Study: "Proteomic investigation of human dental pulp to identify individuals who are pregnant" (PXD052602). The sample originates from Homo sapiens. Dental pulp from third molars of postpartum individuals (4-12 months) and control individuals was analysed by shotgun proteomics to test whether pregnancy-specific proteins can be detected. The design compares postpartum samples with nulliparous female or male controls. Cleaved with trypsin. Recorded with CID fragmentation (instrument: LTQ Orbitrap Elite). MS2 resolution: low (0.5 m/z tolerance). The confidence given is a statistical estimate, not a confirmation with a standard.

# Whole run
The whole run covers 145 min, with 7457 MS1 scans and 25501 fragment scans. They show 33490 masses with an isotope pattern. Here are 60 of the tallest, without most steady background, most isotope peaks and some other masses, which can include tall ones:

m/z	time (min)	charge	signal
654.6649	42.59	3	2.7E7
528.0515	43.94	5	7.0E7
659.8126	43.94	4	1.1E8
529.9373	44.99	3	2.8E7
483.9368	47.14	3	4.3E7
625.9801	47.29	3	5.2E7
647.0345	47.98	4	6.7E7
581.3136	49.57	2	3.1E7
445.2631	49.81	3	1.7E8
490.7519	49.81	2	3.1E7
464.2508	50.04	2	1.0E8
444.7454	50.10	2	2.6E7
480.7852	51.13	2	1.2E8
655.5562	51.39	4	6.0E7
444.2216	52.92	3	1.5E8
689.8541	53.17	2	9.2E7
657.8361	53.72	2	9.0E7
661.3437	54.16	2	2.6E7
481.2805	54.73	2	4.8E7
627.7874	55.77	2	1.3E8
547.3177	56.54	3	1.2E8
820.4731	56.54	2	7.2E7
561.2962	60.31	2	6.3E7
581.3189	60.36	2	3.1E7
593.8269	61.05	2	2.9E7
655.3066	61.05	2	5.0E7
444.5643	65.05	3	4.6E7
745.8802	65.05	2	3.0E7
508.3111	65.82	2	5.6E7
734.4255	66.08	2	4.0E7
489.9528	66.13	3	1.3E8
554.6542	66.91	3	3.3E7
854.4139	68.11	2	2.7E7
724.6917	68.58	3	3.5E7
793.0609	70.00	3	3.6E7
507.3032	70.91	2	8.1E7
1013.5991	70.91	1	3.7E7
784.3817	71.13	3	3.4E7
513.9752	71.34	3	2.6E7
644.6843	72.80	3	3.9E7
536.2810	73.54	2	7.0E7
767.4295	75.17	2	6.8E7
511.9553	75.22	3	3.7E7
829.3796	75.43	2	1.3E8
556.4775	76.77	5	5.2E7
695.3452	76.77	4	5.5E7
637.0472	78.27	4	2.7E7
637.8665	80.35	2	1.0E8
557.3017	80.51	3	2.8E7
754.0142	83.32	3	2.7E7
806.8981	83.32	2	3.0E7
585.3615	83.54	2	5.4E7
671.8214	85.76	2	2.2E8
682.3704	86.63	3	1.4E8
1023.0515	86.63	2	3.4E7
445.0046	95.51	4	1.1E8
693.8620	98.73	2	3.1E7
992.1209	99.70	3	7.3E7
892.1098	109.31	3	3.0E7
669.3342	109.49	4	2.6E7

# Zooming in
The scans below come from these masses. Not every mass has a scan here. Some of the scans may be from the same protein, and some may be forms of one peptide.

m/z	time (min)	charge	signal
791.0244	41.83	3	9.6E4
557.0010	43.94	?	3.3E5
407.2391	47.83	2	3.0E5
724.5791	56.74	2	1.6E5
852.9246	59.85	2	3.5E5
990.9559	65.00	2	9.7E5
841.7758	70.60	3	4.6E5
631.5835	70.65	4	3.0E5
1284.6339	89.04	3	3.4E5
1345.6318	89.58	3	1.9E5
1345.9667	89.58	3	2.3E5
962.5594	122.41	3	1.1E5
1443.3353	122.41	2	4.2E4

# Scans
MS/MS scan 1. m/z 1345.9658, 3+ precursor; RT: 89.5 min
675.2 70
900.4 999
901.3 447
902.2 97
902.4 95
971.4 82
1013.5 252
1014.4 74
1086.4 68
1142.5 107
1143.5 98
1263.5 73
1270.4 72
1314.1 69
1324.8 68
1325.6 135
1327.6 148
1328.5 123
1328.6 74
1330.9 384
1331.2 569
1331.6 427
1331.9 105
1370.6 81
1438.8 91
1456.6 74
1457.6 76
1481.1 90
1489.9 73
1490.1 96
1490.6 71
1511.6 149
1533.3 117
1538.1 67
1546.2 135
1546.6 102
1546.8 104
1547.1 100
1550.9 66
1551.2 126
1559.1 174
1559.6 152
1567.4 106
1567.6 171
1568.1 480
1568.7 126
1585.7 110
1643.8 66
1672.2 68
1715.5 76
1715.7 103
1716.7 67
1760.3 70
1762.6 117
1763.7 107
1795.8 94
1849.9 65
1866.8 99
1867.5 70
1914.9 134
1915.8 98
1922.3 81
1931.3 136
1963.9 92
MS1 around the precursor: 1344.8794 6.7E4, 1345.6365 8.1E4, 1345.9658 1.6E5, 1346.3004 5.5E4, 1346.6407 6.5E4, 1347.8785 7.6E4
Peaks accounted for: y6+ at 675.2, y8+ at 900.4, y9+ at 1013.5, y10+ at 1142.5, y12+ at 1327.6, y13+ at 1456.6, y14+ at 1585.7, y17+ at 1914.9, b17+ at 1963.9, b26++ at 1511.6, b27++ at 1568.1, b33++ at 1866.8, b12-H2O+ at 1325.6, y8+ M+1 at 901.3, y9+ M+1 at 1014.4, y10+ M+1 at 1143.5, y12+ M+1 at 1328.5, y13+ M+1 at 1457.6, y17+ M+1 at 1915.8
Shortlist: {"NLEEEEN[Deamidated]LGKGEYQESLRSLEEEGQELPQSADVQR at M+2": "long shot", "N[Deamidated]LEEEENLGKGEYQESLRSLEEEGQELPQSADVQR at M+2": "long shot", "NLEEEENLGKGEYQ[Deamidated]ESLRSLEEEGQELPQSADVQR at M+2": "long shot"}
Source protein: Nestin (NES, P48681)

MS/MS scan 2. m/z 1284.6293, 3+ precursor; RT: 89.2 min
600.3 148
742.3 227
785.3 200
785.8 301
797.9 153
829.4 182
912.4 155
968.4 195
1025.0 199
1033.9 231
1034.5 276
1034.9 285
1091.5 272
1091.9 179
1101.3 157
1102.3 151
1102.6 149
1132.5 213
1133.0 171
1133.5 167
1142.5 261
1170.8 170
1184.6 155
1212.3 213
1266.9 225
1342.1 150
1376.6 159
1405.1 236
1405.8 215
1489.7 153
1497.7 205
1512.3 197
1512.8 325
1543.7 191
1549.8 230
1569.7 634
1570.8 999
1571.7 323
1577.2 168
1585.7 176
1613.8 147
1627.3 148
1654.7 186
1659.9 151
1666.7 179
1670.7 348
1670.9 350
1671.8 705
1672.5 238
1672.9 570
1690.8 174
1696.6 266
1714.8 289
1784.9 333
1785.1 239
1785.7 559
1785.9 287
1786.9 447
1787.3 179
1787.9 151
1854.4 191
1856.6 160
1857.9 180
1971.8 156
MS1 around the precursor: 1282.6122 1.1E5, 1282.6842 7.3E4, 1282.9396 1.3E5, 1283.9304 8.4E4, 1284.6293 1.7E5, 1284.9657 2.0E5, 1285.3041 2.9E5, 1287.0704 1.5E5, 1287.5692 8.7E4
Peaks accounted for: y5+ at 600.3, y10+ at 1102.6, y14+ at 1570.8, y14++ at 785.8, y15+ at 1671.8, y16+ at 1857.9, y18++ at 1034.9, y21++ at 1184.6, y25++ at 1405.1, y27++ at 1512.3, y28++ at 1577.2, y30++ at 1690.8, b8+ at 829.4, b15+ at 1585.7, b17+ at 1784.9, b20++ at 1091.5, b30++ at 1627.3, y7-NH3+ at 785.3, y15-NH3+ at 1654.7, b9-H2O+ at 912.4, y14+ M+1 at 1571.7
Shortlist: {"SAGQENLETLKSPETQAPLWTPEEIN[Deamidated]QGAMNPLEK": "toss-up", "SAGQENLETLKSPETQAPLWTPEEINQ[Deamidated]GAMNPLEK": "long shot", "SAGQENLETLKSPETQ[Deamidated]APLWTPEEINQGAMNPLEK": "long shot", "SAGQENLETLKSPETQAPLWTPEEINQGAMN[Deamidated]PLEK": "long shot"}
Positional isomers that this scan does not fully resolve.
Source protein: Nestin (NES, P48681)

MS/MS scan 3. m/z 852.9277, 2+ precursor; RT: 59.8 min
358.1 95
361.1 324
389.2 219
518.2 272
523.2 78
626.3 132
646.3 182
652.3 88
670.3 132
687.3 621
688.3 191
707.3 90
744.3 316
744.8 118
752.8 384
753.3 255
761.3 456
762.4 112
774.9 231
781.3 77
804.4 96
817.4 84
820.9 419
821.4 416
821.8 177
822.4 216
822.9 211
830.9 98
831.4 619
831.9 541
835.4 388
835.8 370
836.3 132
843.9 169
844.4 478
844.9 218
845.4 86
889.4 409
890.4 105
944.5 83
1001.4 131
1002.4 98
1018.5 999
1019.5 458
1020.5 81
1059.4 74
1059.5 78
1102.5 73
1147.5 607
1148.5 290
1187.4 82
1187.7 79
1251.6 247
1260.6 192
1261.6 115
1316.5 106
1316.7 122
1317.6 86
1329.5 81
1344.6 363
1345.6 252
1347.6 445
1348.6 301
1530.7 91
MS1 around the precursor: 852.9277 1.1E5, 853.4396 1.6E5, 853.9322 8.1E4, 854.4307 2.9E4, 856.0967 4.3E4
Peaks accounted for: y3+ at 389.2, y4+ at 518.2, y5+ at 646.3, y6+ at 761.3, y7+ at 889.4, y8+ at 1018.5, y9+ at 1147.5, y10+ at 1260.6, y11+ at 1347.6, y12++ at 752.8, b3+ at 358.1, b6+ at 687.3, b8+ at 944.5, b9+ at 1059.5, b10+ at 1187.4, b11+ at 1316.7, b13+ at 1530.7, y8-NH3+ at 1001.4, y11-H2O+ at 1329.5, b6-NH3+ at 670.3, parent-H2O++ at 843.9, b6+ M+1 at 688.3, y6+ M+1 at 762.4, y7+ M+1 at 890.4, y8-NH3+ M+1 at 1002.4, y8+ M+1 at 1019.5, y9+ M+1 at 1148.5, y10+ M+1 at 1261.6, b11+ M+1 at 1317.6, y11+ M+1 at 1348.6
Shortlist: {"SLR[Deamidated]SLEEQDQETLR": "very likely"}
Source protein: Nestin (NES, P48681)

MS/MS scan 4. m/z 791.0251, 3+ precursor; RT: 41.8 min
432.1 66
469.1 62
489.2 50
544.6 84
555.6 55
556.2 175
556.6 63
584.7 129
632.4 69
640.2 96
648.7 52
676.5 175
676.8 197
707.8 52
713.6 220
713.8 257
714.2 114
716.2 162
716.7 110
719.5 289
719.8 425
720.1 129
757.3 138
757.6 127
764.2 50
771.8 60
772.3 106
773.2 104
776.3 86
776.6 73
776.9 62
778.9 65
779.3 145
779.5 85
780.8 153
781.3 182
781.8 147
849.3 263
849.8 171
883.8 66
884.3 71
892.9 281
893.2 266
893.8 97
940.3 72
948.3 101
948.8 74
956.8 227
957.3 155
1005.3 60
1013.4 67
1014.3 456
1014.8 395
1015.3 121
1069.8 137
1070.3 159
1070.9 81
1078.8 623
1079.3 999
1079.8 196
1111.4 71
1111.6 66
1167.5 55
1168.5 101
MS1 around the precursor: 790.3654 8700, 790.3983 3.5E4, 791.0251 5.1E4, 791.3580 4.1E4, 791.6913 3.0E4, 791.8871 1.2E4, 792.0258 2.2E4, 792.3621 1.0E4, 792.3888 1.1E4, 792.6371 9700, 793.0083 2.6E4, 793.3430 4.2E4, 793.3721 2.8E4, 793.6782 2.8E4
Peaks accounted for: y3+ at 432.1, y11++ at 716.2, y12++ at 781.3, y13++ at 849.3, y14++ at 892.9, y15++ at 956.8, y16++ at 1014.3, y16+++ at 676.8, y17++ at 1079.3, y17+++ at 719.8, y18+++ at 757.6, b8+ at 940.3
Shortlist: {"TLEN[Deamidated]QSHETLERENQEC[Carbamidomethyl]PR": "toss-up", "TLENQ[Deamidated]SHETLERENQEC[Carbamidomethyl]PR": "long shot"}
Positional isomers that this scan does not fully resolve.
Source protein: Nestin (NES, P48681)

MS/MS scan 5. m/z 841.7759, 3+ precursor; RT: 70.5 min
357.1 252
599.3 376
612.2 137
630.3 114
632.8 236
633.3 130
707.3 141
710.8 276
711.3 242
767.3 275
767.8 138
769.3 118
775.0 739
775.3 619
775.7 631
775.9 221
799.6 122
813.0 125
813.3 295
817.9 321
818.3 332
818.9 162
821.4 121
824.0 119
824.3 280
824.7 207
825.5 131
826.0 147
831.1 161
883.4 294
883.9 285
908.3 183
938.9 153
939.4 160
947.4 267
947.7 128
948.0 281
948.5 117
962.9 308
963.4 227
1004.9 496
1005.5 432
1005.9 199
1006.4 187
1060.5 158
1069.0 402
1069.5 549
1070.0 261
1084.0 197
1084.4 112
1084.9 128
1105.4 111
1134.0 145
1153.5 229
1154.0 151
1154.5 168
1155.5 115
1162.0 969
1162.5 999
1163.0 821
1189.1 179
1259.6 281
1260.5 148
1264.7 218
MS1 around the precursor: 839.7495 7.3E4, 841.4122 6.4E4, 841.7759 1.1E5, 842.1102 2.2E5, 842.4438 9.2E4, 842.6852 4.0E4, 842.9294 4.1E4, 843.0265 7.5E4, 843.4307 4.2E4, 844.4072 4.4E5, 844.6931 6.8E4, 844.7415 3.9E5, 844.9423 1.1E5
Peaks accounted for: y3+ at 357.1, y5+ at 599.3, y7+ at 813.3, y11+ at 1264.7, y11++ at 632.8, y12++ at 710.8, y13++ at 767.3, y14++ at 818.3, y15++ at 883.4, y16++ at 948.0, y17++ at 1004.9, y18++ at 1069.5, y19++ at 1134.0, y20++ at 1162.5, y20+++ at 775.0, b11+ at 1259.6, b17++ at 962.9, b19++ at 1084.0, b21++ at 1189.1, b6-H2O+ at 612.2, b6+ or b11++ at 630.3, b11+ M+1 at 1260.5
Shortlist: {"SLGEQDQMTLRPPEKVDLEPLK": "near certain"}
Source protein: Nestin (NES, P48681)

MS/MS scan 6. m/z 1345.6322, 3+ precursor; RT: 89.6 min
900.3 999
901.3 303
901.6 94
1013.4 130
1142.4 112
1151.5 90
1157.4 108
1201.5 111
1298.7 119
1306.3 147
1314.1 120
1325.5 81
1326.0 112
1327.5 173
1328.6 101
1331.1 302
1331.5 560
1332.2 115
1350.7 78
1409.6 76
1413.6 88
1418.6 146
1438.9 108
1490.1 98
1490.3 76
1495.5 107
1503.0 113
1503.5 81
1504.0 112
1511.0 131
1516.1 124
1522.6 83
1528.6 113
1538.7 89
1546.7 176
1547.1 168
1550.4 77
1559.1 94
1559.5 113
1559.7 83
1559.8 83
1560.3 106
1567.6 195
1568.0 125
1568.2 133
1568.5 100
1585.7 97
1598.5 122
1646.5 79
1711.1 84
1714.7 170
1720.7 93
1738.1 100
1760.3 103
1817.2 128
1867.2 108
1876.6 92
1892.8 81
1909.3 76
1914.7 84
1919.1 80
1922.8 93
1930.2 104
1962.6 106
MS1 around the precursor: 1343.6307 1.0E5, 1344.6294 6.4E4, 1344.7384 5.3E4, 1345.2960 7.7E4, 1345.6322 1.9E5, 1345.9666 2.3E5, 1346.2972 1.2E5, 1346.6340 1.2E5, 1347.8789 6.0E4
Peaks accounted for: y8+ at 900.3, y9+ at 1013.4, y10+ at 1142.4, y12+ at 1327.5, y14+ at 1585.7, y15+ at 1714.7, y17+ at 1914.7, y26++ at 1503.0, b10+ at 1157.4, b26++ at 1511.0, b27++ at 1568.0, b32++ at 1817.2, b34++ at 1930.2, b12-H2O+ at 1325.5, b20-H2O++ at 1151.5, y8+ M+1 at 901.3, y12+ M+1 at 1328.6
Shortlist: {"NLEEEEN[Deamidated]LGKGEYQESLRSLEEEGQELPQSADVQR at M+1": "toss-up", "N[Deamidated]LEEEENLGKGEYQESLRSLEEEGQELPQSADVQR at M+1": "toss-up"}
Source protein: Nestin (NES, P48681)

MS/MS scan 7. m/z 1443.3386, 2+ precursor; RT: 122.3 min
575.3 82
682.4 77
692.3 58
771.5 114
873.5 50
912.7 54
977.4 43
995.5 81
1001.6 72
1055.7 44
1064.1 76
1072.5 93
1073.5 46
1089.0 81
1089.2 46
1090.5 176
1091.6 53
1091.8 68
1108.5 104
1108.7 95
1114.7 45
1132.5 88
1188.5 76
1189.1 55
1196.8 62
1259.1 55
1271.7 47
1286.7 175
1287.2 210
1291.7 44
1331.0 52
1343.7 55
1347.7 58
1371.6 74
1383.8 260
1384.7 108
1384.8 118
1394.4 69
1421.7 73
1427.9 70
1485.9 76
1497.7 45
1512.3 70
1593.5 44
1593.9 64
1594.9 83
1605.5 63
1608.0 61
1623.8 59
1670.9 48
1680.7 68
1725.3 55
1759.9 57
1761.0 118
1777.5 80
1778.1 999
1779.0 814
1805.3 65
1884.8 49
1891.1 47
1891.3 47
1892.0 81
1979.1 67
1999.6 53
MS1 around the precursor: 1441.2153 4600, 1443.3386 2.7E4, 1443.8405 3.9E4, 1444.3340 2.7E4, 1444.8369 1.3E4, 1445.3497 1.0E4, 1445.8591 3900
Peaks accounted for: y5+ at 575.3, y7+ at 771.5, y9+ at 1001.6, y10+ at 1114.7, y12+ at 1286.7, y13+ at 1383.8, y15+ at 1593.9, y17+ at 1778.1, y18+ at 1891.1, y21++ at 1089.0, y22++ at 1132.5, y25++ at 1287.2, b10+ at 995.5, b11+ at 1108.5, b17+ at 1670.9, y17-H2O+ at 1759.9, y17-NH3+ at 1761.0, b7-H2O+ at 692.3, b10-H2O+ at 977.4, b11-H2O+ at 1090.5, b14-H2O+ at 1371.6, a7+ at 682.4, b11-H2O+ M+1 at 1091.6, y13+ M+1 at 1384.7, y17+ M+1 at 1779.0
Shortlist: {"SLLPVLSPTSLPSPLPATLETPVPAFLK": "near certain"}
Source protein: Nestin (NES, P48681)

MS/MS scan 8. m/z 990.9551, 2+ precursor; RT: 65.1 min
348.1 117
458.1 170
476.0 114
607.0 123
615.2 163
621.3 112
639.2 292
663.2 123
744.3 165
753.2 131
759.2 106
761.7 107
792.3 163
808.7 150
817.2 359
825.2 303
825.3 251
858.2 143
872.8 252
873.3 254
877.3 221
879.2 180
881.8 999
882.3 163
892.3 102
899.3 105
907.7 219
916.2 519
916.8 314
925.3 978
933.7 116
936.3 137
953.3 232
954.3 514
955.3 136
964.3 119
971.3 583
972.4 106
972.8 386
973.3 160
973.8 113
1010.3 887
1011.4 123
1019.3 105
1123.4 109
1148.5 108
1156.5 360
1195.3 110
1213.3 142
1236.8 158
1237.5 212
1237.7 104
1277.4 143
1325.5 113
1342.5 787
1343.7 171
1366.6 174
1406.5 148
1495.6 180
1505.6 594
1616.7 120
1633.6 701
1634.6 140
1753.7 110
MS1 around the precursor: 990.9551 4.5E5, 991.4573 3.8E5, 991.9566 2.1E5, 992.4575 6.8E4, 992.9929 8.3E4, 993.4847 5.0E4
Peaks accounted for: y3+ at 348.1, y4+ at 476.0, y5+ at 639.2, y7+ at 825.2, y9+ at 1010.3, y10+ at 1123.4, y11+ at 1237.5, y12+ at 1366.6, y13+ at 1495.6, y15+ at 1753.7, y15++ at 877.3, y16++ at 933.7, b5+ at 615.2, b6+ at 744.3, b7+ at 858.2, b8+ at 971.3, b10+ at 1156.5, b12+ at 1342.5, b13+ at 1505.6, b13++ at 753.2, b14+ at 1633.6, b14++ at 817.2, b15++ at 881.8, b16++ at 925.3, b8-NH3+ at 954.3, b12-NH3+ at 1325.5, a4+ or y4-H2O+ at 458.1, y8+ or b8-H2O+ at 953.3, b8-NH3+ M+1 at 955.3, b8+ M+1 at 972.4, y9+ M+1 at 1011.4, b12+ M+1 at 1343.7, b14+ M+1 at 1634.6
Shortlist: {"NLEEEENLGKGEYQESL": "near certain"}
Source protein: Nestin (NES, P48681)

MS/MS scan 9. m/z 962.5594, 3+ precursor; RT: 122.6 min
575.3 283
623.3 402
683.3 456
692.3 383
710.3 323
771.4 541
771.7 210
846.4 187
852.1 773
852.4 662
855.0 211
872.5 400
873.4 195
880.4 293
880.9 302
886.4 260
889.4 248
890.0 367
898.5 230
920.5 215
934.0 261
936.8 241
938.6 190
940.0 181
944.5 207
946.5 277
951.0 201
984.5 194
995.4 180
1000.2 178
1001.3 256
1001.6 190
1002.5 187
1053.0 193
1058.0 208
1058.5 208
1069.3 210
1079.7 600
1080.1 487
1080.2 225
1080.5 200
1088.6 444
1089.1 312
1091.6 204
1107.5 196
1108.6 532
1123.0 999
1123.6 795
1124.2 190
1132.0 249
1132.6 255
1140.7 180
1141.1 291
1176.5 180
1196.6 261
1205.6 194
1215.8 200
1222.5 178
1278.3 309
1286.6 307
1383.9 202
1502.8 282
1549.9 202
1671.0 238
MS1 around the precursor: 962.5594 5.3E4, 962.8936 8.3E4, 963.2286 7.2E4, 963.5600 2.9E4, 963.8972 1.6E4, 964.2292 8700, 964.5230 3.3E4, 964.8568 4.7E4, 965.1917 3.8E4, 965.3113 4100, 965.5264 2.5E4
The same neutral mass as scan 7, at another charge and at about the same time. Shared peaks include that scan's b10+, b11+, b17+, y5+, y7+, y9+, y21++ and y22++.
Peaks accounted for: y5+ at 575.3, y7+ at 771.4, y8+ at 872.5, y9+ at 1001.6, y17++ at 890.0, y18++ at 946.5, y21++ at 1088.6, y22++ at 1132.6, b6+ at 623.3, b7+ at 710.3, b10+ at 995.4, b11+ at 1108.6, b12+ at 1205.6, b15+ at 1502.8, b17+ at 1671.0, b18++ at 886.4, b21++ at 1058.0, y9-NH3+ at 984.5, b19-H2O++ at 934.0, y13++ or b7-H2O+ at 692.3, a9+ or y17-H2O++ at 880.4, y12+ or y25++ at 1286.6, y8+ M+1 at 873.4
Shortlist: {"SLLPVLSPTSLPSPLPATLETPVPAFLK": "very likely"}
Source protein: Nestin (NES, P48681)

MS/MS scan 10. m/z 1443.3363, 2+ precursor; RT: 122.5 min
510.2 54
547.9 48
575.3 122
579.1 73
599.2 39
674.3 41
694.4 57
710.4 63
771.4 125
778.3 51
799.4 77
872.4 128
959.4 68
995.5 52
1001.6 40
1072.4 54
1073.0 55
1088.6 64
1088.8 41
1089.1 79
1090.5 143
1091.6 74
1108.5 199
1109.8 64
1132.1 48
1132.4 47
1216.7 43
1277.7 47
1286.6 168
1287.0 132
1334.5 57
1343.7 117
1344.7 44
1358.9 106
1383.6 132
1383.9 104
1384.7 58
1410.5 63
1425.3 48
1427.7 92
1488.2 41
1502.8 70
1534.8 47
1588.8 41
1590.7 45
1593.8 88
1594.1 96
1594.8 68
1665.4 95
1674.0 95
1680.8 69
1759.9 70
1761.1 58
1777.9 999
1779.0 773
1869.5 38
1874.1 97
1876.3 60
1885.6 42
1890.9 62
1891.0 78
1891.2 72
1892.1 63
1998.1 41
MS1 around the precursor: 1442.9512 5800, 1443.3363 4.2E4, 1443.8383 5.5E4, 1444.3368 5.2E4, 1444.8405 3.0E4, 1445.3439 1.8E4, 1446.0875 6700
The same neutral mass as scan 9, at another charge and at about the same time. Shared peaks include that scan's b11+, b15+, y5+, y7+, y8+, y9+, y21++ and y22++.
Peaks accounted for: y5+ at 575.3, y6+ at 674.3, y7+ at 771.4, y8+ at 872.4, y9+ at 1001.6, y12+ at 1286.6, y13+ at 1383.6, y15+ at 1594.1, y16+ at 1680.8, y17+ at 1777.9, y18+ at 1891.0, y21++ at 1088.6, y22++ at 1132.1, y26++ at 1343.7, b5+ at 510.2, b7+ at 710.4, b10+ at 995.5, b11+ at 1108.5, b15+ at 1502.8, y17-H2O+ at 1759.9, y18-NH3+ at 1874.1, b11-H2O+ at 1090.5, b11-H2O+ M+1 at 1091.6, y17+ M+1 at 1779.0
Shortlist: {"SLLPVLSPTSLPSPLPATLETPVPAFLK": "near certain"}
Source protein: Nestin (NES, P48681)

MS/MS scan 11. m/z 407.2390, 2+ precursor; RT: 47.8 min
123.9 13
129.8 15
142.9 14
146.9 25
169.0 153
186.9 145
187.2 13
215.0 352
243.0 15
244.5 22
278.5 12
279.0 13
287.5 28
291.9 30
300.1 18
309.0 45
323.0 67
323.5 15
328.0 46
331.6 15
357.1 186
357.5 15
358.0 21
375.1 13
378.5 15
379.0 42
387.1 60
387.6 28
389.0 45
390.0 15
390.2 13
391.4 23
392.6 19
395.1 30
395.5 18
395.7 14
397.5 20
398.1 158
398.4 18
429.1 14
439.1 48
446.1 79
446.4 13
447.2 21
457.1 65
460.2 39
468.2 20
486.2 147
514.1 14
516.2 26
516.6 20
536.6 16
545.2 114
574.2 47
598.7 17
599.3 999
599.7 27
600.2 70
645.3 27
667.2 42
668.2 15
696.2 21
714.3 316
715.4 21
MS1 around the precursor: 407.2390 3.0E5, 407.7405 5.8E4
Peaks accounted for: y1+ at 146.9, y3+ at 357.1, y4+ at 486.2, y5+ at 599.3, y6+ at 714.3, b2+ at 215.0, b3+ at 328.0, b4+ at 457.1, b6+ at 667.2, y6-H2O+ at 696.2, b4-H2O+ at 439.1, a2+ at 186.9, parent-H2O++ at 398.1, b6+ M+1 at 668.2, y6+ M+1 at 715.4
Shortlist: {"VDLEPLK": "near certain"}
Source protein: Nestin (NES, P48681)

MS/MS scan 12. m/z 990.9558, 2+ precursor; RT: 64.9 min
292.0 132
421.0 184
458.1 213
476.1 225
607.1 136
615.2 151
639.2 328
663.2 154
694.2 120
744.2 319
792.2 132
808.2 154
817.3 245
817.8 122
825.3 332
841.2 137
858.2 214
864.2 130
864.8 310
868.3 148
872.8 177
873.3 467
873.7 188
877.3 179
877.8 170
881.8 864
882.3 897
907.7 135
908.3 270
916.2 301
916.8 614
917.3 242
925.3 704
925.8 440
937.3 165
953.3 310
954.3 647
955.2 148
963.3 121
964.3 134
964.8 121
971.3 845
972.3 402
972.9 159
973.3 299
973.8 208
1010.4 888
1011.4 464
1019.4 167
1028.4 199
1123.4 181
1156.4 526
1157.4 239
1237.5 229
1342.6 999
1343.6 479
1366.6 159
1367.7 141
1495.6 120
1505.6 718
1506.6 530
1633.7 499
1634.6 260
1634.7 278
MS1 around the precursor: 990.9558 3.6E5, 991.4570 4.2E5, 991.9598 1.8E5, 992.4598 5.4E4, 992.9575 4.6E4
Same precursor as scan 8 and at about the same time. Recurring here: that scan's y5+, y7+, y9+, y10+, y11+, y12+, y13+ and y15++.
Peaks accounted for: y4+ at 476.1, y5+ at 639.2, y7+ at 825.3, y8+ at 953.3, y9+ at 1010.4, y10+ at 1123.4, y11+ at 1237.5, y12+ at 1366.6, y13+ at 1495.6, y15++ at 877.3, b5+ at 615.2, b6+ at 744.2, b7+ at 858.2, b8+ at 971.3, b9+ at 1028.4, b10+ at 1156.4, b12+ at 1342.6, b13+ at 1505.6, b14+ at 1633.7, b14++ at 817.3, b15++ at 881.8, b16++ at 925.3, y7-NH3+ at 808.2, y15-H2O++ at 868.3, b7-NH3+ at 841.2, b8-NH3+ at 954.3, a4+ or y4-H2O+ at 458.1, b8-NH3+ M+1 at 955.2, b8+ M+1 at 972.3, y9+ M+1 at 1011.4, b10+ M+1 at 1157.4, b12+ M+1 at 1343.6, y12+ M+1 at 1367.7, b13+ M+1 at 1506.6, b14+ M+1 at 1634.6
Shortlist: {"NLEEEENLGKGEYQESL": "near certain"}
Source protein: Nestin (NES, P48681)

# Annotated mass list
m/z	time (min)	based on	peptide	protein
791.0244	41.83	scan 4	TLEN[Deamidated]QSHETLERENQEC[Carbamidomethyl]PR (site uncertain)	NES
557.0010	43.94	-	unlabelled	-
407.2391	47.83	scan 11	VDLEPLK	NES
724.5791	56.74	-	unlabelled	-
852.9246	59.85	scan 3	SLR[Deamidated]SLEEQDQETLR	NES
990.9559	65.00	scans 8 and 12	NLEEEENLGKGEYQESL	NES
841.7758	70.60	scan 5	SLGEQDQMTLRPPEKVDLEPLK	NES
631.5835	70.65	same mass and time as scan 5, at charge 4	SLGEQDQMTLRPPEKVDLEPLK	NES
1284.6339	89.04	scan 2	SAGQENLETLKSPETQAPLWTPEEIN[Deamidated]QGAMNPLEK (site uncertain)	NES
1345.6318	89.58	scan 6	NLEEEEN[Deamidated]LGKGEYQESLRSLEEEGQELPQSADVQR at M+1 (uncertain)	NES
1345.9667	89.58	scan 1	NLEEEEN[Deamidated]LGKGEYQESLRSLEEEGQELPQSADVQR at M+2 (uncertain)	NES
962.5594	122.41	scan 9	SLLPVLSPTSLPSPLPATLETPVPAFLK	NES
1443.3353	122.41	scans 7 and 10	SLLPVLSPTSLPSPLPATLETPVPAFLK	NES

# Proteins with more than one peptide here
- Scans 1, 2, 3, 4, 5, 6, 7, 8, 9, 10, 11 and 12: 8 peptides of Nestin (NES, P48681). These scans cover residues 346-373, 559-577, 743-756, 768-789, 831-865 and 916-950 of its 1621 residues.